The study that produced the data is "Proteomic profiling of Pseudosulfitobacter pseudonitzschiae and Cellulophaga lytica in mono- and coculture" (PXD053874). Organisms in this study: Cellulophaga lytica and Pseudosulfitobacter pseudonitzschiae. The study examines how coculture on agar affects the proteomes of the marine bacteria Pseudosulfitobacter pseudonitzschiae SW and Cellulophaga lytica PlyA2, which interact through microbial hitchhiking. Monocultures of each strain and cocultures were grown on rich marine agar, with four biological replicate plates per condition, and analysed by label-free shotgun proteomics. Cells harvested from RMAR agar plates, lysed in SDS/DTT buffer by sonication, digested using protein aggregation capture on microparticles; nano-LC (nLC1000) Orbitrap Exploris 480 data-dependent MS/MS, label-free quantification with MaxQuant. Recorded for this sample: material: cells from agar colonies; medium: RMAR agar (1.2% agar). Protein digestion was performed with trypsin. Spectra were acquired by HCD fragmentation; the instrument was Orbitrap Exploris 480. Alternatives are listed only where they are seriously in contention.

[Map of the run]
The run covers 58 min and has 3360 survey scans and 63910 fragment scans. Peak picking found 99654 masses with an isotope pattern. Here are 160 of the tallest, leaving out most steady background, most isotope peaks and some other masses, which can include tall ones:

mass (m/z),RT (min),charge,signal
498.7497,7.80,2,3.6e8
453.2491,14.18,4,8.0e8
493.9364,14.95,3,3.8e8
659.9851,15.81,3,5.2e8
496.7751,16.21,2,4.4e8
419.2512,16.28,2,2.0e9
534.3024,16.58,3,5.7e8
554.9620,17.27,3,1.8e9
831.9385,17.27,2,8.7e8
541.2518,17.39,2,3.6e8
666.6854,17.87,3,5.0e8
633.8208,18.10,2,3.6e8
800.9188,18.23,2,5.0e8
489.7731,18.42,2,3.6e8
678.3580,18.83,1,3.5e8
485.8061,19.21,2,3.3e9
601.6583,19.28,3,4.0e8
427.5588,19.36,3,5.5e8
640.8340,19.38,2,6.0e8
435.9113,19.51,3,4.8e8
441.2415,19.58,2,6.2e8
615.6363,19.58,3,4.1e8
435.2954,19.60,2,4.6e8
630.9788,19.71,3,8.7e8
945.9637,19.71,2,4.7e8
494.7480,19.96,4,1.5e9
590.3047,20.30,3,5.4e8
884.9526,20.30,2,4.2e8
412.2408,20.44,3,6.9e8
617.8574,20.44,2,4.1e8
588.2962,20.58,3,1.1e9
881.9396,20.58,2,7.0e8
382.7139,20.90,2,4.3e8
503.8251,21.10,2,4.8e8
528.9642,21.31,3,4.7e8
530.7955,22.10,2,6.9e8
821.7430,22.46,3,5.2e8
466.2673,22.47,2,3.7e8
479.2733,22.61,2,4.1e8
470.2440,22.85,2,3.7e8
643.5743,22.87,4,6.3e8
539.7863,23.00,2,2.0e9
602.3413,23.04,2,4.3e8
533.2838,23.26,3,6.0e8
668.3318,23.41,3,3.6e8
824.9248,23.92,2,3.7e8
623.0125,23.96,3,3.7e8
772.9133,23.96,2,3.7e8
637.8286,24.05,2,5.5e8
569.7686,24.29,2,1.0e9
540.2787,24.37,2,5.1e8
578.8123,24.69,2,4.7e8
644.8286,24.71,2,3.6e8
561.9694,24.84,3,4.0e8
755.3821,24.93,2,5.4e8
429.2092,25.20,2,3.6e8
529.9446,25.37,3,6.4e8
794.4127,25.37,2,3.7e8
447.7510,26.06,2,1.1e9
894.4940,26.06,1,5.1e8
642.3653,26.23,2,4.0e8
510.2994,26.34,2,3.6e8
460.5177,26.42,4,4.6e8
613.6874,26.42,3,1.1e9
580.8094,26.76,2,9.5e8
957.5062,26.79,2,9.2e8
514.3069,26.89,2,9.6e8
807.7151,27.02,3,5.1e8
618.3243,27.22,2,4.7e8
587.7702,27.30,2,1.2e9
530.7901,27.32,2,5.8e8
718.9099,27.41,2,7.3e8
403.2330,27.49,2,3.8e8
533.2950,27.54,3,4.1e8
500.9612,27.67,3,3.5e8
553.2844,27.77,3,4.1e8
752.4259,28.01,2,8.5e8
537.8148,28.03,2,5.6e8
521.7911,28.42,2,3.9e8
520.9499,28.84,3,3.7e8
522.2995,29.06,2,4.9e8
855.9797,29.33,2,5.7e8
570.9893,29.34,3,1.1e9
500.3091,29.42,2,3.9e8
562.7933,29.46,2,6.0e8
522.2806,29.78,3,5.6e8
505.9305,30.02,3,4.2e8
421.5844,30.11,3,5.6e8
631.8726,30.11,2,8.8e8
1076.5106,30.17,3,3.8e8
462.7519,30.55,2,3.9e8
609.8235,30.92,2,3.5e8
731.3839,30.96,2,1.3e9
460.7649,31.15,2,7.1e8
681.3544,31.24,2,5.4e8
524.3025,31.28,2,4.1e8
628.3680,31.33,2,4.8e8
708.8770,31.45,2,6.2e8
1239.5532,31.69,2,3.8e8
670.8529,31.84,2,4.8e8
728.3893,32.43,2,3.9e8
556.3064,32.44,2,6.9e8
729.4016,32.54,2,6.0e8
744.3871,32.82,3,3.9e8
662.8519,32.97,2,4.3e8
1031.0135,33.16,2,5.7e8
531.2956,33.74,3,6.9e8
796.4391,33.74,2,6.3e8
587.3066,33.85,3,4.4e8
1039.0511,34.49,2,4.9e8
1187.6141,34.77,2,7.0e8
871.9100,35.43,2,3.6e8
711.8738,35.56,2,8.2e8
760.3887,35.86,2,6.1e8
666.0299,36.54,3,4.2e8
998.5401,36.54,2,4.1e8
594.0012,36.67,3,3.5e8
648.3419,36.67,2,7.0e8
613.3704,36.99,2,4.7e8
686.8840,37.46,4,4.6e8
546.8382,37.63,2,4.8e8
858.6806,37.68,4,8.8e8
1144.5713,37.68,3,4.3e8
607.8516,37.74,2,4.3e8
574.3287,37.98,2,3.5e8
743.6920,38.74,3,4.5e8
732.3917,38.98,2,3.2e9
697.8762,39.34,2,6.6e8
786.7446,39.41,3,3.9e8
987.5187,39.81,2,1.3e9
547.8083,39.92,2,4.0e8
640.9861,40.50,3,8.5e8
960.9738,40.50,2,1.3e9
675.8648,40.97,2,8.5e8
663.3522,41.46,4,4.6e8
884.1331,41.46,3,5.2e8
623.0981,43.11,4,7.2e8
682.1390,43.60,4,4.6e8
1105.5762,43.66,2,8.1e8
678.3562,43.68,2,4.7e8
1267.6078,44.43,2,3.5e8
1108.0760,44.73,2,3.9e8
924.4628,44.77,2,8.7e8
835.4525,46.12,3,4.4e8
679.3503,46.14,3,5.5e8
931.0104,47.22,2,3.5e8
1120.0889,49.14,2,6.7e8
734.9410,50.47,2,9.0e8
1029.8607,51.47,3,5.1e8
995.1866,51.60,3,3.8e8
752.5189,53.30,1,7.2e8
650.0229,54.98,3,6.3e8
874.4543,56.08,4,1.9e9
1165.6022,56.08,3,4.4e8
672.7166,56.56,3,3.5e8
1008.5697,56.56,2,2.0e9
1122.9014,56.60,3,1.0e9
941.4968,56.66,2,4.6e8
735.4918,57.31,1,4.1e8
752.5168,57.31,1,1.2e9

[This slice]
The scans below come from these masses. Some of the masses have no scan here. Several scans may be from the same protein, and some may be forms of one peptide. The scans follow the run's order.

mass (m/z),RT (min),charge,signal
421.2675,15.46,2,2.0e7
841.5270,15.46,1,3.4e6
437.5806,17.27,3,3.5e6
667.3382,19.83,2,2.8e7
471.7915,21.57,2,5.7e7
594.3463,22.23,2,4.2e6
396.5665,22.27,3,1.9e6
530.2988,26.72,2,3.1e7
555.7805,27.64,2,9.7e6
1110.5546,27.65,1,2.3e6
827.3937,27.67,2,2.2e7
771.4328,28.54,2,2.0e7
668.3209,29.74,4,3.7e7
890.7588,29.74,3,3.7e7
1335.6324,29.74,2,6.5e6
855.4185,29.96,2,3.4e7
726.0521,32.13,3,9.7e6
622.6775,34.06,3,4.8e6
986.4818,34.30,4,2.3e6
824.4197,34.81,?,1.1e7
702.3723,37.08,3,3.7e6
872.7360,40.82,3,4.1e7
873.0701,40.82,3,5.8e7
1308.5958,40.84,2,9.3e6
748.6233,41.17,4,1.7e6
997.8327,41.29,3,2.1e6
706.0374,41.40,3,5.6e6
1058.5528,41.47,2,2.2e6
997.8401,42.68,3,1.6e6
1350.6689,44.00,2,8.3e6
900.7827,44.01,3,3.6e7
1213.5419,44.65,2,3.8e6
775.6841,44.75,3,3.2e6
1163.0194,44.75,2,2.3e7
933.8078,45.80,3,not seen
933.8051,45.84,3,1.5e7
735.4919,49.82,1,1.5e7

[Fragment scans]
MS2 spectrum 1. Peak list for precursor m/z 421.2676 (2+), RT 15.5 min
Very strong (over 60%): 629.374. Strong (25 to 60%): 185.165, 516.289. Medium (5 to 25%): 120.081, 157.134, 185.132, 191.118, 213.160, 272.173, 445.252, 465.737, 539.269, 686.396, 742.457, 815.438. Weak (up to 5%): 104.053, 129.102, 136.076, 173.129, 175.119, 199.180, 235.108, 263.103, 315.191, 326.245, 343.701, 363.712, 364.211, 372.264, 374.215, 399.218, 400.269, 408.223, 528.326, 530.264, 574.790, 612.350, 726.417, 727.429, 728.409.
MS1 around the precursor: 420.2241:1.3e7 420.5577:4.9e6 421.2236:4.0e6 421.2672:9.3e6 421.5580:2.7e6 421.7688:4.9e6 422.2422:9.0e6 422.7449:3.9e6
Interpretation: VILAAQAR
Assignment confidence: very strong
Competing matches: none found
Protein: DNA gyrase subunit B (gyrB, F0RGC0)
Labelled peaks: 175.119 -> y1, 185.165 -> a2, 213.160 -> b2, 315.191 -> y6^2+, 326.245 -> b3, 374.215 -> y3, 445.252 -> y4, 516.289 -> y5, 612.350 -> y6-NH3, 629.374 -> y6, 742.457 -> y7
Probably co-isolated: LAFDEGTQKPR, 3+, precursor 421.22. Ions: 272.173 -> y2, 400.269 -> y3, 528.326 -> y4, 686.396 -> y6, 815.438 -> y7

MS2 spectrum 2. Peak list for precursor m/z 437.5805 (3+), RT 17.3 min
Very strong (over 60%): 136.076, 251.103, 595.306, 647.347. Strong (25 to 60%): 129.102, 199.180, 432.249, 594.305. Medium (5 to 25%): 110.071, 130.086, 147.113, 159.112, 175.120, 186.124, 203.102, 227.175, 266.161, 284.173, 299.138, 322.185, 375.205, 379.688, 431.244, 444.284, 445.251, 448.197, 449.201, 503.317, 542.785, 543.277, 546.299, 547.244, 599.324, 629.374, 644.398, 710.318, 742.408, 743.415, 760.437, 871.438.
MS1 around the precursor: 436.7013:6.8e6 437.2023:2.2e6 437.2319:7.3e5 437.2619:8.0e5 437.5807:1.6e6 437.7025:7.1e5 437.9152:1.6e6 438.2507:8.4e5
Interpretation: ILNVEKAMQHK
Assignment confidence: very strong
Competing matches: none found
Protein: DNA gyrase subunit B (gyrB, F0RGC0)
Labelled peaks: 110.071 -> immonium H, 129.102 -> y1-H2O, 130.086 -> y1-NH3, 147.113 -> y1, 199.180 -> a2, 227.175 -> b2, 266.161 -> y2-H2O, 284.173 -> y2, 542.785 -> y9^2+, 543.277 -> y4, 599.324 -> y10^2+, 742.408 -> y6, 871.438 -> y7

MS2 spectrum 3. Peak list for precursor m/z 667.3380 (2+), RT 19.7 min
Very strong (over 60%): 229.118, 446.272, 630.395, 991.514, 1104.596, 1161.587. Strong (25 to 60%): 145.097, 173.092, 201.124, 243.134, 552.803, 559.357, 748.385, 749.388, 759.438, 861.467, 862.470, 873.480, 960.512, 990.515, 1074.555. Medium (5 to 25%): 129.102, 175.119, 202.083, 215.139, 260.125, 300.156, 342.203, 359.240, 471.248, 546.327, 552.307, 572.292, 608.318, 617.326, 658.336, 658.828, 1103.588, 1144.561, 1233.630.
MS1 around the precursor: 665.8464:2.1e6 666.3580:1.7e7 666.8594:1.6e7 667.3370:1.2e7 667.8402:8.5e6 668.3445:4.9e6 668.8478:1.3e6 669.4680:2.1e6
Interpretation: TASNSNEAISALR
Assignment confidence: very strong
Competing matches: none found
Protein: Response regulator receiver protein (Celly_3116, F0RDX8)
Labelled peaks: 145.097 -> a2, 173.092 -> b2, 175.119 -> y1, 201.124 -> internal IS, 202.083 -> internal SN, 260.125 -> b3, 359.240 -> y3, 446.272 -> y4, 559.357 -> y5, 572.292 -> y11-H2O^2+, 630.395 -> y6, 658.336 -> p-H2O^2+, 658.828 -> p-NH3^2+, 759.438 -> y7, 873.480 -> y8, 960.512 -> y9, 1074.555 -> y10, 1144.561 -> y11-NH3, 1161.587 -> y11

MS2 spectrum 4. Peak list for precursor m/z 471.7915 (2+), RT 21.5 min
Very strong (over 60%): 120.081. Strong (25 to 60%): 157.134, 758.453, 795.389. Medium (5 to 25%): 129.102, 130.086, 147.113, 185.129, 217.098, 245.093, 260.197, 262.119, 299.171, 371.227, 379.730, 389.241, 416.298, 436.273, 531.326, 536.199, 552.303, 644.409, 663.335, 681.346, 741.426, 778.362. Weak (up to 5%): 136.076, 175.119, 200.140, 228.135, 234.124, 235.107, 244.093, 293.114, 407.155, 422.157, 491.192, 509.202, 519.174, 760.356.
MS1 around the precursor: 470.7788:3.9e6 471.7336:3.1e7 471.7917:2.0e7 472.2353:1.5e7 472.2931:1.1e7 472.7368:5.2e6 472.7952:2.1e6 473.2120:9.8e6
Interpretation: ALNLDKLR
Assignment confidence: very strong
Competing matches: none found
Protein: DNA gyrase subunit B (gyrB, F0RGC0)
Labelled peaks: 157.134 -> a2, 175.119 -> y1, 185.129 -> b2, 299.171 -> b3, 379.730 -> y6^2+, 416.298 -> y3, 436.273 -> y7^2+, 531.326 -> y4, 644.409 -> y5, 741.426 -> y6-NH3, 758.453 -> y6
Probably co-isolated: FNEYELK, 2+, precursor 471.73. Ions: 147.113 -> y1, 260.197 -> y2, 262.119 -> b2, 389.241 -> y3, 552.303 -> y4, 681.346 -> y5, 795.389 -> y6

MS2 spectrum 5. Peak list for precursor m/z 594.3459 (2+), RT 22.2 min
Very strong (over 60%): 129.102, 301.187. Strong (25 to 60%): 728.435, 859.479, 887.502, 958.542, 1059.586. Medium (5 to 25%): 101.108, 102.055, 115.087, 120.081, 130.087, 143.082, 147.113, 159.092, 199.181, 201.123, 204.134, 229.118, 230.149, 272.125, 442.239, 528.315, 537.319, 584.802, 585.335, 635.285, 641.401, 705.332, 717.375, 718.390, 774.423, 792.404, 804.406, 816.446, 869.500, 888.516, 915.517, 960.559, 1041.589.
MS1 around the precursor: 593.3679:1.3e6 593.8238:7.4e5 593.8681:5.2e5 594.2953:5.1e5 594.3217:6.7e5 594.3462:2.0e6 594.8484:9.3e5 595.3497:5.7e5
Interpretation: KTVMSIGGLPGK
Assignment confidence: very strong
Competing matches: none found
Protein: DNA gyrase subunit B (gyrB, F0RGC0)
Labelled peaks: 101.108 -> a1, 129.102 -> y1-H2O, 130.087 -> y1-NH3, 147.113 -> y1, 201.123 -> internal TV, 204.134 -> y2, 230.149 -> b2, 301.187 -> y3, 528.315 -> y6, 585.335 -> p-H2O^2+, 641.401 -> y7, 728.435 -> y8, 774.423 -> b8, 859.479 -> y9, 869.500 -> b9-H2O, 887.502 -> b9, 958.542 -> y10, 1041.589 -> b11, 1059.586 -> y11
Probably co-isolated: AAEVVNDIVEK, 2+, precursor 593.82. Ions: 143.082 -> b2, 272.125 -> b3, 717.375 -> y6, 816.446 -> y7, 915.517 -> y8

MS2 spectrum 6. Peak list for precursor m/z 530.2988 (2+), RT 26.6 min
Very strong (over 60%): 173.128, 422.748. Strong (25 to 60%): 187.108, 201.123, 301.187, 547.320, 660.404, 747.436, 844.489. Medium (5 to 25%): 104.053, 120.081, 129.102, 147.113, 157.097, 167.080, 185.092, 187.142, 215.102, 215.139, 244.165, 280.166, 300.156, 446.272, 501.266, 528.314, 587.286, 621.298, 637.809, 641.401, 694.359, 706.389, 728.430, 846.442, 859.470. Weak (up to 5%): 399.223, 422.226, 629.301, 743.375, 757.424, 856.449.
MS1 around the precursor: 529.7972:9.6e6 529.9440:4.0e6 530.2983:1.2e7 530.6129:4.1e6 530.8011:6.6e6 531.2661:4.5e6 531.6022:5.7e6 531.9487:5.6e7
Compared with scan 5, this peptide measures about 128.09 Da lighter. The peaks in common include that scan's y1, y3, y6, y7, y8 and y9.
Interpretation: TVMSIGGLPGK
Assignment confidence: very strong
Competing matches: none found
Protein: DNA gyrase subunit B (gyrB, F0RGC0)
Labelled peaks: 104.053 -> immonium M, 129.102 -> y1-H2O, 147.113 -> y1, 173.128 -> a2, 187.108 -> y2-NH3, 201.123 -> b2, 301.187 -> y3, 528.314 -> y6, 641.401 -> y7, 728.430 -> y8, 859.470 -> y9

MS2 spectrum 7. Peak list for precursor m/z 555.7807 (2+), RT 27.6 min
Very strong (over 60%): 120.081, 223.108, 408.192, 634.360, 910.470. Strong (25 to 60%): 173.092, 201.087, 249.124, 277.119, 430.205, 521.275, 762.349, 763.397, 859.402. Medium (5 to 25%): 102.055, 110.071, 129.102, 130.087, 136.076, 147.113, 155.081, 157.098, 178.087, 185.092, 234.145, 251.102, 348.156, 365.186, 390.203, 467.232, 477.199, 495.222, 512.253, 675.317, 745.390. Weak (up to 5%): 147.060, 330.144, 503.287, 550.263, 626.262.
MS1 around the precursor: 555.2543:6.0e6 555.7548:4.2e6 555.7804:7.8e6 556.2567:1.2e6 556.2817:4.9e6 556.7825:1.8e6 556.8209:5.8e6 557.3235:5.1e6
Interpretation: AEFEIIC[+71.0371]SK
Assignment confidence: strong
Competing matches: none found
Protein: Response regulator receiver protein (Celly_3116, F0RDX8)
Labelled peaks: 102.055 -> immonium E, 120.081 -> immonium F, 129.102 -> y1-H2O, 130.087 -> y1-NH3, 147.113 -> y1, 173.092 -> a2, 201.087 -> b2, 234.145 -> y2, 249.124 -> internal EF-CO, 277.119 -> internal EF, 330.144 -> b3-H2O, 348.156 -> b3, 390.203 -> internal FEI, 408.192 -> y3, 477.199 -> b4, 503.287 -> internal FEII, 521.275 -> y4, 634.360 -> y5, 745.390 -> y6-H2O, 763.397 -> y6, 859.402 -> b7-H2O, 910.470 -> y7

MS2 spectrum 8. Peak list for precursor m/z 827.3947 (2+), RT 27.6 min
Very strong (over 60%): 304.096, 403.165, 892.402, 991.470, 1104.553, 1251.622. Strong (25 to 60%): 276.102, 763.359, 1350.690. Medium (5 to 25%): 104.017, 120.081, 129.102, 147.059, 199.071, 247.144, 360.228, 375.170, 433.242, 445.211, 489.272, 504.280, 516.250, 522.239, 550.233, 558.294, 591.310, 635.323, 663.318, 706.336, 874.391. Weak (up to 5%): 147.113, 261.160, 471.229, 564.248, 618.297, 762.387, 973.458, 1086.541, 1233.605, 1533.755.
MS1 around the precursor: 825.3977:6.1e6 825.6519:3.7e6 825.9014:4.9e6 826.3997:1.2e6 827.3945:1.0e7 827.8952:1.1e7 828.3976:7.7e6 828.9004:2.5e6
Interpretation: C[+71.0371]EVFLVEGDSAGGTAK
Assignment confidence: strong
Competing matches: none found
Protein: DNA gyrase subunit B (gyrB, F0RGC0)
Labelled peaks: 120.081 -> immonium F, 129.102 -> y1-H2O, 147.059 -> a1, 147.113 -> y1, 247.144 -> internal VF, 261.160 -> internal FL, 276.102 -> a2, 304.096 -> b2, 360.228 -> internal VFL, 375.170 -> a3, 403.165 -> b3, 433.242 -> y5, 489.272 -> internal EVFL, 504.280 -> y6, 522.239 -> a4, 550.233 -> b4, 591.310 -> y7, 635.323 -> a5, 663.318 -> b5, 706.336 -> y8, 762.387 -> b6, 763.359 -> y9, 874.391 -> y10-H2O, 892.402 -> y10, 973.458 -> y11-H2O, 991.470 -> y11, 1086.541 -> y12-H2O, 1104.553 -> y12, 1233.605 -> y13-H2O, 1251.622 -> y13, 1350.690 -> y14

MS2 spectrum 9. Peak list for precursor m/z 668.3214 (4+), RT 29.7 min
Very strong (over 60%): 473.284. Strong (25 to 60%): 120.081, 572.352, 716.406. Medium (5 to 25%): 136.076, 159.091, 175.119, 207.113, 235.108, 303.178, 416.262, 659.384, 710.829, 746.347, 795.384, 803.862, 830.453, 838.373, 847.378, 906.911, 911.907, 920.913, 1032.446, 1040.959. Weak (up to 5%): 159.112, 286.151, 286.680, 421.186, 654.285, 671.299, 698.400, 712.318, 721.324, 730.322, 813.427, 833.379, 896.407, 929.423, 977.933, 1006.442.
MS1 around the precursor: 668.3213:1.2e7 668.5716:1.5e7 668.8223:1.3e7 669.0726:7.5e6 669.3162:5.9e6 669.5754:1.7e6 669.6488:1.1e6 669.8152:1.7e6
Interpretation: YAWNDKERDEIADSFNGSVGIQR
Assignment confidence: very strong
Competing matches: none found
Protein: DNA gyrase subunit B (gyrB, F0RGC0)
Labelled peaks: 120.081 -> immonium F, 136.076 -> immonium Y, 159.091 -> immonium W, 175.119 -> y1, 207.113 -> a2, 235.108 -> b2, 286.151 -> y2-NH3, 286.680 -> y5^2+, 303.178 -> y2, 416.262 -> y3, 421.186 -> b3, 473.284 -> y4, 572.352 -> y5, 654.285 -> b10^2+, 659.384 -> y6, 671.299 -> b17^3+, 698.400 -> y7-H2O, 710.829 -> b11^2+, 716.406 -> y7, 746.347 -> b12^2+, 795.384 -> y15-H2O^2+, 803.862 -> b13^2+, 813.427 -> y8-NH3, 830.453 -> y8, 838.373 -> b14-H2O^2+, 847.378 -> b14^2+, 911.907 -> b15-H2O^2+, 920.913 -> b15^2+, 977.933 -> b16^2+, 1006.442 -> b17^2+, 1040.959 -> b18-H2O^2+

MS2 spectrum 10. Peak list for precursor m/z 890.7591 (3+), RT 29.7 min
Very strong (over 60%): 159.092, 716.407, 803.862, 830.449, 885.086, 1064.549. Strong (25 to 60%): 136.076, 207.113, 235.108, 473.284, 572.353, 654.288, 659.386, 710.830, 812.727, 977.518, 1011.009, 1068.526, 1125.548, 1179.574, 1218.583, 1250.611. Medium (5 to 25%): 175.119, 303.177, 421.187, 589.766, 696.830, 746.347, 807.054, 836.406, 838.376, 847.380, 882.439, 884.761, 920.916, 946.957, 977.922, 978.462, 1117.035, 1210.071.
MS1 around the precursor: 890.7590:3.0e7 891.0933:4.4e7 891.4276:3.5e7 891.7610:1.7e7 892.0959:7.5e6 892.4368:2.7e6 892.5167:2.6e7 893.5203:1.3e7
Same neutral mass as scan 9, at another charge and at about the same time. Shared peaks include that scan's b15^2+, y1, y2, y4, y5, y6, y7 and y8.
Interpretation: YAWNDKERDEIADSFNGSVGIQR
Assignment confidence: very strong
Competing matches: none found
Protein: DNA gyrase subunit B (gyrB, F0RGC0)
Labelled peaks: 136.076 -> immonium Y, 159.092 -> immonium W, 175.119 -> y1, 207.113 -> a2, 235.108 -> b2, 303.177 -> y2, 421.187 -> b3, 473.284 -> y4, 572.353 -> y5, 589.766 -> b9^2+, 654.288 -> b10^2+, 659.386 -> y6, 710.830 -> b11^2+, 716.407 -> y7, 746.347 -> b12^2+, 803.862 -> b13^2+, 812.727 -> y21^3+, 830.449 -> y8, 836.406 -> y22^3+, 838.376 -> b14-H2O^2+, 847.380 -> b14^2+, 882.439 -> y16^2+, 884.761 -> p-H2O^3+, 885.086 -> p-NH3^3+, 920.916 -> b15^2+, 946.957 -> y17^2+, 977.518 -> y9, 1011.009 -> y18^2+, 1064.549 -> y10, 1068.526 -> y19^2+, 1117.035 -> y20-NH3^2+, 1125.548 -> y20^2+, 1179.574 -> y11, 1210.071 -> y21-NH3^2+, 1218.583 -> y21^2+, 1250.611 -> y12

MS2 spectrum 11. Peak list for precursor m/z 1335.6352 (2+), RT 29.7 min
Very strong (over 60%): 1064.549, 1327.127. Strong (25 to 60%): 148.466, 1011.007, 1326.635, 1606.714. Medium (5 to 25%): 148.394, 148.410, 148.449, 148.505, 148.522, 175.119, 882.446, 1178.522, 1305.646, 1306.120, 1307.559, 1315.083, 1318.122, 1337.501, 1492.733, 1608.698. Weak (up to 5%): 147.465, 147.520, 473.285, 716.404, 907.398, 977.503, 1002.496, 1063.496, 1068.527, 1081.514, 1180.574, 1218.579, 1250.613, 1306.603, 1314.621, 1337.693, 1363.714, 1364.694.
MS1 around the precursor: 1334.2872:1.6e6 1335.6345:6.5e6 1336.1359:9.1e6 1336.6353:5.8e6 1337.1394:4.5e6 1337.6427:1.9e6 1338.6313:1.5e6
Same neutral mass as scan 10, at another charge and at about the same time. Shared peaks include scan 10's y4, y7, y10, y12, y16^2+, y18^2+, y19^2+ and y21^2+.
Interpretation: YAWNDKERDEIADSFNGSVGIQR
Assignment confidence: very strong
Competing matches: none found
Protein: DNA gyrase subunit B (gyrB, F0RGC0)
Labelled peaks: 175.119 -> y1, 473.285 -> y4, 716.404 -> y7, 882.446 -> y16^2+, 907.398 -> b7, 1002.496 -> y18-NH3^2+, 1011.007 -> y18^2+, 1063.496 -> b8, 1064.549 -> y10, 1068.527 -> y19^2+, 1178.522 -> b9, 1218.579 -> y21^2+, 1250.613 -> y12, 1307.559 -> b10, 1326.635 -> p-H2O^2+, 1327.127 -> p-NH3^2+, 1492.733 -> y14, 1606.714 -> b13

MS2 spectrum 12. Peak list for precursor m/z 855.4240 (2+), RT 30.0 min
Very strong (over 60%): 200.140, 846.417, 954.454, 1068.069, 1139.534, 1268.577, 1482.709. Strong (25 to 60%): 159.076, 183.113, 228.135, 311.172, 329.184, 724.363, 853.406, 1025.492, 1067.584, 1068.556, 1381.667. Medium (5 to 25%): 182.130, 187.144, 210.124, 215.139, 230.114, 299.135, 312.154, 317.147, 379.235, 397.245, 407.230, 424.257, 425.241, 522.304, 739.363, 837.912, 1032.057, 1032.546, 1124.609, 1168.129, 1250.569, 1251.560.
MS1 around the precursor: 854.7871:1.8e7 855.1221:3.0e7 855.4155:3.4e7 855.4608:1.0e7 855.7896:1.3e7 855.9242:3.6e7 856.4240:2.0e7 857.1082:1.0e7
Interpretation: QVTIENATESDRIFS
Assignment confidence: very strong
Competing matches: none found
Protein: DNA gyrase subunit B (gyrB, F0RGC0)
Labelled peaks: 187.144 -> internal TI-CO, 200.140 -> a2, 210.124 -> b2-H2O, 215.139 -> internal TI, 228.135 -> b2, 311.172 -> b3-H2O, 312.154 -> b3-NH3, 329.184 -> b3, 424.257 -> b4-H2O, 425.241 -> b4-NH3, 522.304 -> y4, 724.363 -> y6, 739.363 -> b7-NH3, 846.417 -> p-H2O^2+, 853.406 -> y7, 954.454 -> y8, 1025.492 -> y9, 1139.534 -> y10, 1250.569 -> y11-H2O, 1251.560 -> y11-NH3, 1268.577 -> y11, 1381.667 -> y12, 1482.709 -> y13

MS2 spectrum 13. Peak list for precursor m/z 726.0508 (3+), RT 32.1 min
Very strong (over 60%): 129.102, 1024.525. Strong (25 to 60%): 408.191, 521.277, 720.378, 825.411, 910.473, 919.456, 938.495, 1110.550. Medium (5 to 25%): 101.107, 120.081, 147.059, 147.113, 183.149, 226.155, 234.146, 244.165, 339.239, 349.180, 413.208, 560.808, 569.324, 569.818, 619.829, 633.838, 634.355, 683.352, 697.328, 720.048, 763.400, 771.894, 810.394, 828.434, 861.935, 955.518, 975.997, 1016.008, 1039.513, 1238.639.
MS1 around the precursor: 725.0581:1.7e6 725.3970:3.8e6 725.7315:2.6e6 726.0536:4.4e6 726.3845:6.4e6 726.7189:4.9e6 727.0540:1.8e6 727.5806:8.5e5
Relative to scan 7, this peptide measures about 1065.58 Da heavier. The peaks in common include that scan's y1, y2, y3, y4, y5, y6 and y7.
Interpretation: KPIDENQLKAEFEIIC[+71.0371]SK
Assignment confidence: strong
Competing matches: none found
Protein: Response regulator receiver protein (Celly_3116, F0RDX8)
Labelled peaks: 101.107 -> a1, 120.081 -> immonium F, 129.102 -> y1-H2O, 147.113 -> y1, 226.155 -> b2, 234.146 -> y2, 339.239 -> b3, 349.180 -> b6^2+, 408.191 -> y3, 413.208 -> b7^2+, 521.277 -> y4, 560.808 -> b10-NH3^2+, 569.324 -> b10^2+, 619.829 -> y10^2+, 633.838 -> b11^2+, 634.355 -> y5, 683.352 -> y17^3+, 720.048 -> p-H2O^3+, 720.378 -> p-NH3^3+, 763.400 -> y6, 771.894 -> b13^2+, 825.411 -> b7, 828.434 -> b14^2+, 861.935 -> y14^2+, 910.473 -> y7, 919.456 -> y15^2+, 938.495 -> b8, 975.997 -> y16^2+, 1016.008 -> y17-NH3^2+, 1024.525 -> y17^2+, 1039.513 -> y8, 1110.550 -> y9, 1238.639 -> y10

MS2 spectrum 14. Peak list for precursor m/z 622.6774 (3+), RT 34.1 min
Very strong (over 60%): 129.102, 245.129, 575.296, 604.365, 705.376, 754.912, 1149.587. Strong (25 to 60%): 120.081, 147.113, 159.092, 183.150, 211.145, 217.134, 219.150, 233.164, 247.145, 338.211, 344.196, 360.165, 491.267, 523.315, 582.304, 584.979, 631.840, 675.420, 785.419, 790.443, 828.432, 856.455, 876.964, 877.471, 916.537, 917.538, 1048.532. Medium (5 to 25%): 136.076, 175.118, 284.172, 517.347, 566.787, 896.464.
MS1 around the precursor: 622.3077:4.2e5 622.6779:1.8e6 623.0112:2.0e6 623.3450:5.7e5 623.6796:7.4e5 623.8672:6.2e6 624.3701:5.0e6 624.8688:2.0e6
Interpretation: IPFVFITGNSDASTIKR
Assignment confidence: very strong
Competing matches: none found
Protein: Response regulator receiver protein (Celly_3116, F0RDX8)
Labelled peaks: 120.081 -> immonium F, 175.118 -> y1, 183.150 -> a2, 211.145 -> b2, 217.134 -> internal PF-CO, 219.150 -> internal FV-CO, 245.129 -> internal PF, 247.145 -> internal FV, 338.211 -> y6^2+, 344.196 -> internal PFV, 491.267 -> internal PFVF, 517.347 -> y4, 566.787 -> y11-NH3^2+, 575.296 -> y11^2+, 584.979 -> y16^3+, 631.840 -> y12^2+, 675.420 -> y6, 705.376 -> y13^2+, 754.912 -> y14^2+, 790.443 -> y7, 828.432 -> y15^2+, 876.964 -> y16^2+, 877.471 -> y8, 1048.532 -> y10, 1149.587 -> y11

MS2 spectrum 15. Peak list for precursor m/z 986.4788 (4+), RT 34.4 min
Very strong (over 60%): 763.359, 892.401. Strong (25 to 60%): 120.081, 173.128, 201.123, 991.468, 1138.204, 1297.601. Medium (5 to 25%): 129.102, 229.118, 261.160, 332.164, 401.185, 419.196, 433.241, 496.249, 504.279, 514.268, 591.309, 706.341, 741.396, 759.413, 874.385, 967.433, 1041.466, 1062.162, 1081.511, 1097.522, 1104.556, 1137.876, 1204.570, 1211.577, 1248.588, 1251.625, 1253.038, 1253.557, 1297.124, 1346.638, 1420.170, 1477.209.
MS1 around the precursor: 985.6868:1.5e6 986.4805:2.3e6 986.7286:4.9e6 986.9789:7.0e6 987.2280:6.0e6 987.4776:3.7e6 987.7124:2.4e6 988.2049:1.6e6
Compared with scan 8, the neutral mass is about 2289.11 Da heavier. The peaks in common include scan 8's y6, y7, y8, y9, y10, y11, y12 and y13.
Interpretation: TVMSIGGLPGKLSDC[+71.0371]SEQDATKC[+71.0371]EVFLVEGDSAGGTAK
Assignment confidence: strong
Competing matches: none found
Protein: DNA gyrase subunit B (gyrB, F0RGC0)
Labelled peaks: 120.081 -> immonium F, 129.102 -> y1-H2O, 173.128 -> a2, 201.123 -> b2, 229.118 -> internal EV, 261.160 -> internal FL, 332.164 -> b3, 401.185 -> b4-H2O, 419.196 -> b4, 433.241 -> y5, 504.279 -> y6, 514.268 -> b5-H2O, 591.309 -> y7, 706.341 -> y8, 741.396 -> b8-H2O, 759.413 -> b8, 763.359 -> y9, 874.385 -> y10-H2O, 892.401 -> y10, 991.468 -> y11, 1062.162 -> y30^3+, 1081.511 -> b21^2+, 1104.556 -> y12, 1137.876 -> y33^3+, 1138.204 -> y33^3+ 13C, 1204.570 -> y35^3+, 1251.625 -> y13, 1346.638 -> b25^2+, 1420.170 -> b26^2+

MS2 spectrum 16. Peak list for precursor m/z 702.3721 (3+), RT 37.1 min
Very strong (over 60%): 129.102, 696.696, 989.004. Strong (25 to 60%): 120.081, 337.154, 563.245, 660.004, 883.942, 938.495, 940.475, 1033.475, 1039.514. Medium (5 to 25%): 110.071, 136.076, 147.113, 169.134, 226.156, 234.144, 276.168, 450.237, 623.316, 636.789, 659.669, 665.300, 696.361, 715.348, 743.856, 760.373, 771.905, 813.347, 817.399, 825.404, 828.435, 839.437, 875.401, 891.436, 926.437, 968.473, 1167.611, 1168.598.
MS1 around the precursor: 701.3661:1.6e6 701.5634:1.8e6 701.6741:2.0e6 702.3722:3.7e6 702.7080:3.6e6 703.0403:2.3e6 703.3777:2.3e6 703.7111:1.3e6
Relative to scan 13, the neutral mass is about 71.04 Da lighter. The peaks in common include that scan's b2, b7, b8, b13^2+, b14^2+, y1 and y2. Shifted by that mass: scan 13's y3 to 337.154, y4 to 450.237, y7 to 839.437, y8 to 968.473, y9 to 1039.514.
Interpretation: KPIDENQLKAEFEIICSK
Assignment confidence: strong
Competing matches: none found
Protein: Response regulator receiver protein (Celly_3116, F0RDX8)
Labelled peaks: 120.081 -> immonium F, 129.102 -> y1-H2O, 147.113 -> y1, 226.156 -> b2, 234.144 -> y2, 337.154 -> y3, 450.237 -> y4, 659.669 -> y17^3+, 660.004 -> y17^3+ 13C, 696.361 -> p-H2O^3+, 696.696 -> p-NH3^3+, 771.905 -> b13^2+, 825.404 -> b7, 828.435 -> b14^2+, 839.437 -> y7, 883.942 -> y15^2+, 938.495 -> b8, 940.475 -> y16^2+, 968.473 -> y8, 989.004 -> y17^2+, 1039.514 -> y9, 1167.611 -> y10

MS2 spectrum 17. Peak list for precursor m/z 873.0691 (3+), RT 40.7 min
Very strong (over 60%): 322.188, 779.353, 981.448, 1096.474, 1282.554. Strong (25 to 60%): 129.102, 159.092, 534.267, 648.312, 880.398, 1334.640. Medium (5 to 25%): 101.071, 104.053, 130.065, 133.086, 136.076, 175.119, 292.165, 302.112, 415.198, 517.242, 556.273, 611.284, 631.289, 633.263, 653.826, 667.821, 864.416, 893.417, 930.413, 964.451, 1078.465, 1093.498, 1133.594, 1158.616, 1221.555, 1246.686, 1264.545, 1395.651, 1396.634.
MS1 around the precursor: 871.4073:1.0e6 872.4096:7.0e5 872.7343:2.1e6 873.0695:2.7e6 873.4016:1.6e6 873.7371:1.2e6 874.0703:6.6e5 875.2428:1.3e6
Interpretation: YKGLGEMNAEQLWDTTMNPDFR with an M+1 precursor
Assignment confidence: very strong
Competing matches: none found
Protein: DNA gyrase subunit B (gyrB, F0RGC0)
Labelled peaks: 101.071 -> immonium Q, 104.053 -> immonium M, 136.076 -> immonium Y, 159.092 -> immonium W, 175.119 -> y1, 292.165 -> b2, 302.112 -> internal WD, 322.188 -> y2, 415.198 -> internal LWD, 517.242 -> y4-NH3, 534.267 -> y4, 611.284 -> b11^2+, 631.289 -> y5-NH3, 633.263 -> y10-NH3^2+, 648.312 -> y5, 667.821 -> b12^2+, 779.353 -> y6, 880.398 -> y7, 893.417 -> b8, 964.451 -> b9, 981.448 -> y8, 1078.465 -> y9-H2O, 1093.498 -> b10, 1096.474 -> y9, 1221.555 -> b11, 1264.545 -> y10-H2O, 1282.554 -> y10, 1334.640 -> b12, 1395.651 -> y11

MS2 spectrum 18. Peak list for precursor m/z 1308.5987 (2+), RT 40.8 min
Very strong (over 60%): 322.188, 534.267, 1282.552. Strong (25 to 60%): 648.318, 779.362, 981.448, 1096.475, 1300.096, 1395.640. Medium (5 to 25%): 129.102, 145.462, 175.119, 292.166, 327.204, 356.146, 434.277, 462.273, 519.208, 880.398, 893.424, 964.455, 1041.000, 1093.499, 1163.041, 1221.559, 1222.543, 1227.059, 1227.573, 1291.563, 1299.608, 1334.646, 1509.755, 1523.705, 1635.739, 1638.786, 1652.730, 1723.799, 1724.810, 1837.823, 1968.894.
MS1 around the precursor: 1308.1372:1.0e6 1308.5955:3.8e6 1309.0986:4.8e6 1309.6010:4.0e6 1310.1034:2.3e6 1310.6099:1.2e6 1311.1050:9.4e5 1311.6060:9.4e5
Interpretation: YKGLGEMNAEQLWDTTMNPDFR
Assignment confidence: very strong
Competing matches: none found
Protein: DNA gyrase subunit B (gyrB, F0RGC0)
Labelled peaks: 175.119 -> y1, 292.166 -> b2, 322.188 -> y2, 434.277 -> a4, 462.273 -> b4, 534.267 -> y4, 648.318 -> y5, 779.362 -> b7, 880.398 -> y7, 893.424 -> b8, 964.455 -> b9, 981.448 -> y8, 1093.499 -> b10, 1096.475 -> y9, 1221.559 -> b11, 1227.059 -> y21^2+, 1282.552 -> y10, 1299.608 -> p-H2O^2+, 1300.096 -> p-NH3^2+, 1334.646 -> b12, 1395.640 -> y11, 1523.705 -> y12, 1635.739 -> b14, 1652.730 -> y13, 1723.799 -> y14, 1724.810 -> y14 13C, 1837.823 -> b16, 1968.894 -> b17

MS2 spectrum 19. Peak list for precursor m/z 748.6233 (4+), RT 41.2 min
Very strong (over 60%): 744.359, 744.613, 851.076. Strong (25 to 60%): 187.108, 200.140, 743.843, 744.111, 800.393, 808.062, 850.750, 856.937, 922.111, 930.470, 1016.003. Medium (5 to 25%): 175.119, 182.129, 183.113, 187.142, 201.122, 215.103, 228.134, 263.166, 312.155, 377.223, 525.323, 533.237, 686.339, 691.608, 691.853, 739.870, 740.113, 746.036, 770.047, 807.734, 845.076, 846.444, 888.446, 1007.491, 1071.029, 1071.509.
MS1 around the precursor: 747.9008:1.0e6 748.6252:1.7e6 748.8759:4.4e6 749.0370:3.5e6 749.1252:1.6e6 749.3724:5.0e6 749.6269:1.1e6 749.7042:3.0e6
Interpretation: QVTIENATESDRIFSMLMGDEVPPRR
Assignment confidence: strong
Competing matches: none found
Protein: DNA gyrase subunit B (gyrB, F0RGC0)
Labelled peaks: 175.119 -> y1, 200.140 -> a2, 228.134 -> b2, 263.166 -> y4^2+, 312.155 -> b3-NH3, 377.223 -> y6^2+, 525.323 -> y4, 744.111 -> p-H2O^4+, 744.359 -> p-NH3^4+, 744.613 -> p-NH3^4+ 13C, 746.036 -> y19^3+, 807.734 -> y21^3+, 808.062 -> y21^3+ 13C, 850.750 -> y22^3+, 888.446 -> y23^3+, 922.111 -> y24^3+

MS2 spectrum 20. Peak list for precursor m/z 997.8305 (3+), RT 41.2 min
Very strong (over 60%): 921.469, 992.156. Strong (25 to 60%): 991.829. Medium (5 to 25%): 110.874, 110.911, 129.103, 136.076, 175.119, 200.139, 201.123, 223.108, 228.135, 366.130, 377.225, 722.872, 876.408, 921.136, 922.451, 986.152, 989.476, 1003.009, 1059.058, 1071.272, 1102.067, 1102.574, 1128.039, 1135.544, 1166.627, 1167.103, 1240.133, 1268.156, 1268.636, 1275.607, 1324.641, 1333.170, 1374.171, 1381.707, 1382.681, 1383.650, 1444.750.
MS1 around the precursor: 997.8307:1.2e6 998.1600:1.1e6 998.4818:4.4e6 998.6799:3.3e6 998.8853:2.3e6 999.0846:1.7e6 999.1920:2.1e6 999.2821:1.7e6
The same neutral mass as scan 19, in a different charge state and at about the same time. Shared peaks include that scan's b2, y1 and y6^2+.
Interpretation: QVTIENATESDRIFSMLMGDEVPPRR
Assignment confidence: weak
Competing matches: none found
Protein: DNA gyrase subunit B (gyrB, F0RGC0), if the peptide is right
Labelled peaks: 175.119 -> y1, 200.139 -> a2, 228.135 -> b2, 377.225 -> y6^2+, 991.829 -> p-H2O^3+, 992.156 -> p-NH3^3+, 1275.607 -> y22^2+, 1374.171 -> y24-NH3^2+, 1382.681 -> y24^2+

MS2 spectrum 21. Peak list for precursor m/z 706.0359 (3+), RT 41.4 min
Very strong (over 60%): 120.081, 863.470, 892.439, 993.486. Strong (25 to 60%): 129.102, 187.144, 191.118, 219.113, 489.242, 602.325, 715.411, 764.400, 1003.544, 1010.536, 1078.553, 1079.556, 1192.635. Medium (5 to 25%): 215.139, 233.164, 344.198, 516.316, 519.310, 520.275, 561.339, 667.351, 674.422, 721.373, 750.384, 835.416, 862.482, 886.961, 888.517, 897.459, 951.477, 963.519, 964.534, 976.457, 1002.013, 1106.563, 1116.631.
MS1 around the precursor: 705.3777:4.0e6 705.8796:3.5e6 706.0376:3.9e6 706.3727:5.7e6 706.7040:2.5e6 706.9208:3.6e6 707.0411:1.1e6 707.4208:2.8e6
Interpretation: DYKIPFVFITGNSDASTIK
Assignment confidence: very strong
Competing matches: none found
Protein: Response regulator receiver protein (Celly_3116, F0RDX8)
Labelled peaks: 120.081 -> immonium F, 129.102 -> y1-H2O, 187.144 -> internal IT-CO, 215.139 -> internal IT, 344.198 -> internal PFV, 519.310 -> y5, 520.275 -> b4, 721.373 -> y7, 750.384 -> y14^2+, 764.400 -> b6, 835.416 -> y8, 863.470 -> b7, 892.439 -> y9, 976.457 -> y10-NH3, 993.486 -> y10, 1010.536 -> b8, 1106.563 -> y11
Probably co-isolated: AFLDTFIIGQER, 2+, precursor 705.38. Ions: 219.113 -> b2, 489.242 -> y4, 602.325 -> y5, 715.411 -> y6, 862.482 -> y7, 1078.553 -> y9

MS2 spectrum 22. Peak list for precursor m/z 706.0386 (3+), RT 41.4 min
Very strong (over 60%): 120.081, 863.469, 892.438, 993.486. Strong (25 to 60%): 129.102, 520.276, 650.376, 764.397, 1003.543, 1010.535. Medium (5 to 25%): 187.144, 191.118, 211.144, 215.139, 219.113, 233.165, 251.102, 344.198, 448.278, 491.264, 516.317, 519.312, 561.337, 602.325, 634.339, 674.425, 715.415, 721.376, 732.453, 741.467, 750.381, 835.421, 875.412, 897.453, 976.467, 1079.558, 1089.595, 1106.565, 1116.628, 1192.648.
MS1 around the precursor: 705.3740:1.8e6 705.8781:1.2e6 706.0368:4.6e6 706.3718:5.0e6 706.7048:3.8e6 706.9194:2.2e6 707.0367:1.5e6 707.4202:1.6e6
The same precursor as scan 21 and at about the same time. Shared peaks include scan 21's b8, y5, y7, y8, y9, y10, y11 and y14^2+.
Interpretation: DYKIPFVFITGNSDASTIK
Assignment confidence: very strong
Competing matches: none found
Protein: Response regulator receiver protein (Celly_3116, F0RDX8)
Labelled peaks: 120.081 -> immonium F, 129.102 -> y1-H2O, 187.144 -> internal IT-CO, 211.144 -> internal IP, 215.139 -> internal IT, 251.102 -> a2, 344.198 -> internal PFV, 448.278 -> y4, 491.264 -> internal PFVF, 519.312 -> y5, 520.276 -> b4, 634.339 -> y6, 721.376 -> y7, 750.381 -> y14^2+, 764.397 -> b6, 835.421 -> y8, 863.469 -> b7, 875.412 -> y9-NH3, 892.438 -> y9, 976.467 -> y10-NH3, 993.486 -> y10, 1010.535 -> b8, 1106.565 -> y11

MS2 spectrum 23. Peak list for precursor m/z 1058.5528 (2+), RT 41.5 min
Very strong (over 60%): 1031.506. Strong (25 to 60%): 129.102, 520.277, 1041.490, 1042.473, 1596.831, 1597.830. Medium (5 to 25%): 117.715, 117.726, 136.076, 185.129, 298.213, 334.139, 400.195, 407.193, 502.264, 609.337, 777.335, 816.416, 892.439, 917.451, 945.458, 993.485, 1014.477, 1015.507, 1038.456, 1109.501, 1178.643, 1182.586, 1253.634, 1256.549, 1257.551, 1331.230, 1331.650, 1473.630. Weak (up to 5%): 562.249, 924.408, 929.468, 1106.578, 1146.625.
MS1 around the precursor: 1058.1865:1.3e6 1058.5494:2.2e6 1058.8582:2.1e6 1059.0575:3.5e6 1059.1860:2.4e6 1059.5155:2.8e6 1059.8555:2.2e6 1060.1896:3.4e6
Same neutral mass as scan 22, at another charge and at about the same time. Shared peaks include that scan's b4, y9, y10 and y11.
Interpretation: DYKIPFVFITGNSDASTIK
Assignment confidence: strong
Competing matches: none found
Protein: Response regulator receiver protein (Celly_3116, F0RDX8)
Labelled peaks: 129.102 -> y1-H2O, 136.076 -> immonium Y, 407.193 -> b3, 502.264 -> b4-H2O, 520.277 -> b4, 892.439 -> y9, 993.485 -> y10, 1106.578 -> y11, 1253.634 -> y12, 1596.831 -> y15, 1597.830 -> y15 13C
Probably co-isolated: AIILTGSGDKAFVAGADISEFANFSEEEGAR, 3+, precursor 1058.19. Ions: 185.129 -> b2, 298.213 -> b3, 777.335 -> y7, 924.408 -> y8, 1038.456 -> y9, 1256.549 -> y11

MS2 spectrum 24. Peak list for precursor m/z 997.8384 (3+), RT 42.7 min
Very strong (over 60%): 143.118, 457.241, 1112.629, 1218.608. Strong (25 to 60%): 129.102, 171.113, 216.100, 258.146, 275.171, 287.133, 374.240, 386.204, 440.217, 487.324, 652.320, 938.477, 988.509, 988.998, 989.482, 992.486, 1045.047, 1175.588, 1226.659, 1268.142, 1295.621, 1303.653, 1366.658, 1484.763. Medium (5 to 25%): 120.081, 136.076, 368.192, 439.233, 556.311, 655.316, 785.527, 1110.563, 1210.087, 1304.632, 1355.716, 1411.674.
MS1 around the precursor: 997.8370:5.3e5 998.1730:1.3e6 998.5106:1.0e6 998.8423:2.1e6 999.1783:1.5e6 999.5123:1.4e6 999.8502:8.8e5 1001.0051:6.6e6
Interpretation: AVSQAVSEMLTNYLEENPDDAKVIVQK
Assignment confidence: very strong
Competing matches: none found
Protein: DNA gyrase subunit B (gyrB, F0RGC0)
Labelled peaks: 129.102 -> y1-H2O, 136.076 -> immonium Y, 143.118 -> a2, 171.113 -> b2, 216.100 -> internal SQ, 258.146 -> b3, 275.171 -> y2, 287.133 -> internal SQA, 368.192 -> b4-H2O, 374.240 -> y3, 386.204 -> b4, 439.233 -> b5-H2O, 440.217 -> b5-NH3, 457.241 -> b5, 487.324 -> y4, 556.311 -> b6, 785.527 -> y7, 988.509 -> y17^2+, 1045.047 -> y18^2+, 1110.563 -> y19^2+, 1112.629 -> y10, 1210.087 -> y21-NH3^2+, 1218.608 -> y21^2+, 1226.659 -> y11, 1268.142 -> y22^2+, 1303.653 -> y23^2+, 1355.716 -> y12, 1484.763 -> y13

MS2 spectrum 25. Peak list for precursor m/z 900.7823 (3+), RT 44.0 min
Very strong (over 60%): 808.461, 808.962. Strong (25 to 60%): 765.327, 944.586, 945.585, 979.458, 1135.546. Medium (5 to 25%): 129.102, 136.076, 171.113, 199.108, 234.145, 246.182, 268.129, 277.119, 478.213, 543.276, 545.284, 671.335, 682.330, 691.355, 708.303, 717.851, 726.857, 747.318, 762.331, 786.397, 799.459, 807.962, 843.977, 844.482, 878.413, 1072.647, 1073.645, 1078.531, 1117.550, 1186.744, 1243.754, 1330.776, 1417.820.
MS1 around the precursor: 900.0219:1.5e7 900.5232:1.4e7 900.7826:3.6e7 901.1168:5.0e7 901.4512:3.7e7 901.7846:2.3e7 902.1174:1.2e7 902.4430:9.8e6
Interpretation: FENEEIKNIYTALGVTIGTEEDSK
Assignment confidence: very strong
Competing matches: none found
Protein: DNA gyrase subunit B (gyrB, F0RGC0)
Labelled peaks: 129.102 -> y1-H2O, 136.076 -> immonium Y, 234.145 -> y2, 277.119 -> b2, 478.213 -> y4, 682.330 -> b11-H2O^2+, 708.303 -> y6, 717.851 -> b12-H2O^2+, 726.857 -> b12^2+, 747.318 -> y7-H2O, 762.331 -> b6, 765.327 -> y7, 878.413 -> y8, 979.458 -> y9, 1078.531 -> y10, 1117.550 -> b9, 1135.546 -> y11

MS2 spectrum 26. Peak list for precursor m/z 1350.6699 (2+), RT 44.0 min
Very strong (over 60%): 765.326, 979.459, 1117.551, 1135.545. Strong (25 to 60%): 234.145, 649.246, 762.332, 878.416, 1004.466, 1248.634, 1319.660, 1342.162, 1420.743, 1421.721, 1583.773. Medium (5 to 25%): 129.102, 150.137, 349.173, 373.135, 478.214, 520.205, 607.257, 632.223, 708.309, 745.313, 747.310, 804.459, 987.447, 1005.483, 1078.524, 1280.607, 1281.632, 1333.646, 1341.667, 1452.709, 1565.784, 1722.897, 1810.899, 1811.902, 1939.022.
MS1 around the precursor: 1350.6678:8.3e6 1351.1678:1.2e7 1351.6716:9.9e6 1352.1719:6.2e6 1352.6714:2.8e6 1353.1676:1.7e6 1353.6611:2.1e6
The same neutral mass as scan 25, at another charge and at about the same time. Recurring here: that scan's y2, y4, y6, y7, y8, y9, y10 and y11.
Interpretation: FENEEIKNIYTALGVTIGTEEDSK
Assignment confidence: very strong
Competing matches: none found
Protein: DNA gyrase subunit B (gyrB, F0RGC0)
Labelled peaks: 129.102 -> y1-H2O, 234.145 -> y2, 349.173 -> y3, 373.135 -> internal ENE, 478.214 -> y4, 520.205 -> b4, 607.257 -> y5, 632.223 -> b5-NH3, 649.246 -> b5, 708.309 -> y6, 745.313 -> b6-NH3, 747.310 -> y7-H2O, 762.332 -> b6, 765.326 -> y7, 878.416 -> y8, 979.459 -> y9, 987.447 -> b8-NH3, 1004.466 -> b8, 1078.524 -> y10, 1117.551 -> b9, 1135.545 -> y11, 1248.634 -> y12, 1280.607 -> b10, 1319.660 -> y13, 1341.667 -> p-H2O^2+, 1342.162 -> p-NH3^2+, 1452.709 -> b12, 1565.784 -> b13, 1583.773 -> y15, 1810.899 -> y17, 1811.902 -> y17 13C, 1939.022 -> y18

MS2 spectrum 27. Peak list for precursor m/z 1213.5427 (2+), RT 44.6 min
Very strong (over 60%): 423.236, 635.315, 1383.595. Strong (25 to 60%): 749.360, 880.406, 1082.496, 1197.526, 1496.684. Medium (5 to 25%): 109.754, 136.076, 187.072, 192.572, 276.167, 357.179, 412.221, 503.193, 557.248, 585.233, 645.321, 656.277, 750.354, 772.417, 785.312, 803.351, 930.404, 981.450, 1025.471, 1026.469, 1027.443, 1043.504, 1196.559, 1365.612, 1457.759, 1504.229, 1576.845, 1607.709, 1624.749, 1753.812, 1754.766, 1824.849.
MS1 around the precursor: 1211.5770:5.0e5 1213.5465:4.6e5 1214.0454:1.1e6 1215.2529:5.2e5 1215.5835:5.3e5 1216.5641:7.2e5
Interpretation: GLGEMNAEQLWDTTMNPDFRT
Assignment confidence: very strong
Competing matches: none found
Protein: DNA gyrase subunit B (gyrB, F0RGC0)
Labelled peaks: 187.072 -> internal GE, 276.167 -> y2, 357.179 -> b4, 423.236 -> y3, 585.233 -> b6-NH3, 635.315 -> y5, 656.277 -> b7-NH3, 749.360 -> y6, 785.312 -> b8-NH3, 880.406 -> y7, 930.404 -> b9, 981.450 -> y8, 1025.471 -> b10-H2O, 1026.469 -> b10-NH3, 1082.496 -> y9, 1197.526 -> y10, 1365.612 -> y11-H2O, 1383.595 -> y11, 1496.684 -> y12, 1607.709 -> y13-NH3, 1624.749 -> y13, 1753.812 -> y14, 1824.849 -> y15

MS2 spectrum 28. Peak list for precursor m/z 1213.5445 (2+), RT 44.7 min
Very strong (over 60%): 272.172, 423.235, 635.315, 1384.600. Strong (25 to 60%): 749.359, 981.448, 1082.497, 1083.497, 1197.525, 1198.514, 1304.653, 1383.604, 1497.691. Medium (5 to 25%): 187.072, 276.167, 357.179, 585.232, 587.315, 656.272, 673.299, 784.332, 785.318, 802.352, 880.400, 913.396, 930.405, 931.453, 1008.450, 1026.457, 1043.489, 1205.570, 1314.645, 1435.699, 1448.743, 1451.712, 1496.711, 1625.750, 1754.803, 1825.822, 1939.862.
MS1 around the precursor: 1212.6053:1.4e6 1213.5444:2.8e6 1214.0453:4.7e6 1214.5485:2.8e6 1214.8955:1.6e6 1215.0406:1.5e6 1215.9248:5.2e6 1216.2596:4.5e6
Same precursor as scan 27 and at about the same time. Recurring here: scan 27's y3, y5, y6, y7, y8, y9, y10 and y11.
Interpretation: GLGEMNAEQLWDTTMNPDFRT
Assignment confidence: very strong
Competing matches: none found
Protein: DNA gyrase subunit B (gyrB, F0RGC0)
Labelled peaks: 187.072 -> internal GE, 276.167 -> y2, 357.179 -> b4, 423.235 -> y3, 585.232 -> b6-NH3, 635.315 -> y5, 656.272 -> b7-NH3, 673.299 -> b7, 749.359 -> y6, 784.332 -> b8-H2O, 785.318 -> b8-NH3, 880.400 -> y7, 930.405 -> b9, 981.448 -> y8, 1026.457 -> b10-NH3, 1043.489 -> b10, 1082.497 -> y9, 1083.497 -> y9 13C, 1197.525 -> y10, 1383.604 -> y11, 1384.600 -> y11 13C

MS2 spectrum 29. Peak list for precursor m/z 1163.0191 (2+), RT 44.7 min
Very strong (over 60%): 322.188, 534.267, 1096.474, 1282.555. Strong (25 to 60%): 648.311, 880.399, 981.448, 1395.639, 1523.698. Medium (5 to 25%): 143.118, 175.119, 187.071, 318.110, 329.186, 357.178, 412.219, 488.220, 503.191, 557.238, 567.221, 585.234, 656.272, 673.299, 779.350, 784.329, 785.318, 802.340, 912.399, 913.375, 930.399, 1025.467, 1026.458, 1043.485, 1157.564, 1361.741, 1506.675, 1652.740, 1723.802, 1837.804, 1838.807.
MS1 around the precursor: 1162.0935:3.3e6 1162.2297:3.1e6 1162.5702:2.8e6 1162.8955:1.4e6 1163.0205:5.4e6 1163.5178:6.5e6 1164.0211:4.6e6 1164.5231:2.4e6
Compared with scan 27, the neutral mass is about 101.05 Da lighter. Shared peaks include scan 27's b4 and b9. Shifted by that mass: that scan's y2 to 175.119 (y1 here), y3 to 322.188 (y2 here), y5 to 534.267 (y4 here), y6 to 648.311 (y5 here), y7 to 779.350 (y6 here).
Interpretation: GLGEMNAEQLWDTTMNPDFR
Assignment confidence: very strong
Competing matches: none found
Protein: DNA gyrase subunit B (gyrB, F0RGC0)
Labelled peaks: 143.118 -> a2, 175.119 -> y1, 187.071 -> internal GE, 318.110 -> internal GEM, 322.188 -> y2, 357.178 -> b4, 488.220 -> b5, 534.267 -> y4, 585.234 -> b6-NH3, 648.311 -> y5, 656.272 -> b7-NH3, 673.299 -> b7, 779.350 -> y6, 784.329 -> b8-H2O, 785.318 -> b8-NH3, 802.340 -> b8, 880.399 -> y7, 913.375 -> b9-NH3, 930.399 -> b9, 981.448 -> y8, 1025.467 -> b10-H2O, 1026.458 -> b10-NH3, 1043.485 -> b10, 1096.474 -> y9, 1282.555 -> y10, 1395.639 -> y11, 1506.675 -> y12-NH3, 1523.698 -> y12, 1652.740 -> y13, 1837.804 -> y15, 1838.807 -> y15 13C

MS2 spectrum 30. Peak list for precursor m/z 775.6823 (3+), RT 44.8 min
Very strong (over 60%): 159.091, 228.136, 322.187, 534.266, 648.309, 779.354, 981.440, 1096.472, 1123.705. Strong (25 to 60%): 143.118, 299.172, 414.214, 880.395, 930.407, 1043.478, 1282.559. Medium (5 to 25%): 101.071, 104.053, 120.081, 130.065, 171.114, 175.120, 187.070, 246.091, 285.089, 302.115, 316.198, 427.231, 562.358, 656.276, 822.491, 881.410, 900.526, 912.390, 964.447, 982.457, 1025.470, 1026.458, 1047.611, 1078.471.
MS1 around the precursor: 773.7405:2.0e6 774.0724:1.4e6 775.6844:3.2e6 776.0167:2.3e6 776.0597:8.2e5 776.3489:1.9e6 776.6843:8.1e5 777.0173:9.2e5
Same neutral mass as scan 29, in a different charge state and at about the same time. Shared peaks include scan 29's y2, y4, y5, y6, y7, y8, y9 and y10.
Interpretation: GLGEMNAEQLWDTTMNPDFR
Assignment confidence: very strong
Competing matches: none found
Protein: DNA gyrase subunit B (gyrB, F0RGC0)
Labelled peaks: 101.071 -> immonium Q, 104.053 -> immonium M, 120.081 -> immonium F, 143.118 -> a2, 159.091 -> immonium W, 171.114 -> b2, 175.120 -> y1, 187.070 -> internal GE, 228.136 -> b3, 246.091 -> internal MN, 302.115 -> internal WD, 322.187 -> y2, 534.266 -> y4, 648.309 -> y5, 656.276 -> b7-NH3, 779.354 -> y6, 880.395 -> y7, 912.390 -> b9-H2O, 930.407 -> b9, 981.440 -> y8, 1025.470 -> b10-H2O, 1026.458 -> b10-NH3, 1043.478 -> b10, 1078.471 -> y9-H2O, 1096.472 -> y9, 1282.559 -> y10

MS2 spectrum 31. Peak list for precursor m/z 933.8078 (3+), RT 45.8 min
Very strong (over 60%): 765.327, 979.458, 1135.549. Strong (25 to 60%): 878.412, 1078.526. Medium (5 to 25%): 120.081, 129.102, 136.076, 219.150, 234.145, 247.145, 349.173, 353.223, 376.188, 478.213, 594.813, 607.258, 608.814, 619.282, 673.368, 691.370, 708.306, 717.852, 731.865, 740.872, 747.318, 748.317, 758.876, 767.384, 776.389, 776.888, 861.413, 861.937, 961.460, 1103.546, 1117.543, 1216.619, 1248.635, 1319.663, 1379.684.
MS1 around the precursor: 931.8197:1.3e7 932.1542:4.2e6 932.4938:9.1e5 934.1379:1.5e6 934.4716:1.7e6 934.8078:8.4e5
Against scan 26, the neutral mass is about 99.08 Da heavier. Recurring here: scan 26's y6, y7, y8, y9, y10, y11, y12 and y13. Shifted by that mass: that scan's b5 to 748.317 (b6 here), b8 to 1103.546 (b9 here), b9 to 1216.619 (b10 here), b10 to 1379.684 (b11 here).
Interpretation: VFENEEIKNIYTALGVTIGTEEDSK
Assignment confidence: very strong
Competing matches: none found
Protein: DNA gyrase subunit B (gyrB, F0RGC0)
Labelled peaks: 120.081 -> immonium F, 129.102 -> y1-H2O, 136.076 -> immonium Y, 219.150 -> a2, 234.145 -> y2, 247.145 -> b2, 349.173 -> y3, 376.188 -> b3, 478.213 -> y4, 607.258 -> y5, 608.814 -> b10^2+, 708.306 -> y6, 731.865 -> b12-H2O^2+, 740.872 -> b12^2+, 747.318 -> y7-H2O, 748.317 -> b6, 765.327 -> y7, 767.384 -> b13-H2O^2+, 776.389 -> b13^2+, 776.888 -> b13^2+ 13C, 878.412 -> y8, 979.458 -> y9, 1078.526 -> y10, 1103.546 -> b9, 1117.543 -> y11-H2O, 1135.549 -> y11, 1216.619 -> b10, 1248.635 -> y12, 1319.663 -> y13, 1379.684 -> b11

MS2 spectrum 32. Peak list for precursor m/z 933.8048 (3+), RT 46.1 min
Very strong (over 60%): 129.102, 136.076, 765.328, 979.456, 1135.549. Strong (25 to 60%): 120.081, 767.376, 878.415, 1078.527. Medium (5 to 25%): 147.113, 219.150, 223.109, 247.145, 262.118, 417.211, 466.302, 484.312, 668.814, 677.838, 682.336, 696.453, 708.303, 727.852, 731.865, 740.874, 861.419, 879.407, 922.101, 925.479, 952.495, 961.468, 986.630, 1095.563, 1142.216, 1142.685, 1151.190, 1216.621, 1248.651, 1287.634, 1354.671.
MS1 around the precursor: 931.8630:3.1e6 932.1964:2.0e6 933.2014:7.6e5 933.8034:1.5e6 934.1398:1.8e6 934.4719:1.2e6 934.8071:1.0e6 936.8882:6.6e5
Same precursor as scan 31 and at about the same time. The peaks in common include that scan's b10, b12^2+, y6, y7, y8, y9, y10 and y11.
Interpretation: VFENEEIKNIYTALGVTIGTEEDSK
Assignment confidence: strong
Competing matches: none found
Protein: DNA gyrase subunit B (gyrB, F0RGC0)
Labelled peaks: 120.081 -> immonium F, 129.102 -> y1-H2O, 136.076 -> immonium Y, 147.113 -> y1, 219.150 -> a2, 247.145 -> b2, 708.303 -> y6, 731.865 -> b12-H2O^2+, 740.874 -> b12^2+, 765.328 -> y7, 767.376 -> b13-H2O^2+, 878.415 -> y8, 952.495 -> b17-H2O^2+, 979.456 -> y9, 1078.527 -> y10, 1135.549 -> y11, 1216.621 -> b10

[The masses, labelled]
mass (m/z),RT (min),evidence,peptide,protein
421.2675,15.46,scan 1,VILAAQAR,gyrB
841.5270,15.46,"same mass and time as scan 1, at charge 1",VILAAQAR,gyrB
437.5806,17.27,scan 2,ILNVEKAMQHK,gyrB
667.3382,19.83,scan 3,TASNSNEAISALR,Response regulator receiver protein (F0RDX8)
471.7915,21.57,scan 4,ALNLDKLR,gyrB
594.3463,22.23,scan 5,KTVMSIGGLPGK,gyrB
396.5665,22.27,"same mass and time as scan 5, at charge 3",KTVMSIGGLPGK,gyrB
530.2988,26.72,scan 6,TVMSIGGLPGK,gyrB
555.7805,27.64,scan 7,AEFEIIC[+71.0371]SK,Response regulator receiver protein (F0RDX8)
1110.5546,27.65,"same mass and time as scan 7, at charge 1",AEFEIIC[+71.0371]SK,Response regulator receiver protein (F0RDX8)
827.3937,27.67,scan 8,C[+71.0371]EVFLVEGDSAGGTAK,gyrB
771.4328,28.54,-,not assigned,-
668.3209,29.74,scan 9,YAWNDKERDEIADSFNGSVGIQR,gyrB
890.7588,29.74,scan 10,YAWNDKERDEIADSFNGSVGIQR,gyrB
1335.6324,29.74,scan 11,YAWNDKERDEIADSFNGSVGIQR,gyrB
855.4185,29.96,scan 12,QVTIENATESDRIFS,gyrB
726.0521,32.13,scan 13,KPIDENQLKAEFEIIC[+71.0371]SK,Response regulator receiver protein (F0RDX8)
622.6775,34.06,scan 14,IPFVFITGNSDASTIKR,Response regulator receiver protein (F0RDX8)
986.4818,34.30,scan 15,TVMSIGGLPGKLSDC[+71.0371]SEQDATKC[+71.0371]EVFLVEGDSAGGTAK,gyrB
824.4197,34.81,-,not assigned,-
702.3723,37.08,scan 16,KPIDENQLKAEFEIICSK,Response regulator receiver protein (F0RDX8)
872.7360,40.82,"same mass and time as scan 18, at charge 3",YKGLGEMNAEQLWDTTMNPDFR,gyrB
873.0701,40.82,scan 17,YKGLGEMNAEQLWDTTMNPDFR with an M+1 precursor,gyrB
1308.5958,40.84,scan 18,YKGLGEMNAEQLWDTTMNPDFR,gyrB
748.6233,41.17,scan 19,QVTIENATESDRIFSMLMGDEVPPRR,gyrB
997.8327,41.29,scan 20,QVTIENATESDRIFSMLMGDEVPPRR (uncertain),"gyrB, if the peptide is right"
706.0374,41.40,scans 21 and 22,DYKIPFVFITGNSDASTIK,Response regulator receiver protein (F0RDX8)
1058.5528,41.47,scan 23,DYKIPFVFITGNSDASTIK,Response regulator receiver protein (F0RDX8)
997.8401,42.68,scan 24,AVSQAVSEMLTNYLEENPDDAKVIVQK,gyrB
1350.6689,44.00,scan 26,FENEEIKNIYTALGVTIGTEEDSK,gyrB
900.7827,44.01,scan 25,FENEEIKNIYTALGVTIGTEEDSK,gyrB
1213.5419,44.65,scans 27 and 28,GLGEMNAEQLWDTTMNPDFRT,gyrB
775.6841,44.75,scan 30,GLGEMNAEQLWDTTMNPDFR,gyrB
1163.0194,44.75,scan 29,GLGEMNAEQLWDTTMNPDFR,gyrB
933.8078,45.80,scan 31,VFENEEIKNIYTALGVTIGTEEDSK,gyrB
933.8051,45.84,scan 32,VFENEEIKNIYTALGVTIGTEEDSK,gyrB
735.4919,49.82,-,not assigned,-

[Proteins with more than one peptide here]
- Scans 1, 2, 4, 5, 6, 8, 9, 10, 11, 12, 15, 17, 18, 19, 24, 25, 26, 27, 28, 29, 30, 31 and 32: 16 peptides of DNA gyrase subunit B (gyrB, F0RGC0). These scans cover residues 358-392, 405-443, 460-503, 559-604 and 607-632 of its 646 residues. Scan 20 may belong here too.
- Scans 3, 7, 13, 14, 16, 21, 22 and 23: 5 peptides of Response regulator receiver protein (Celly_3116, F0RDX8). These scans cover residues 32-44, 73-92 and 104-121 of its 126 residues.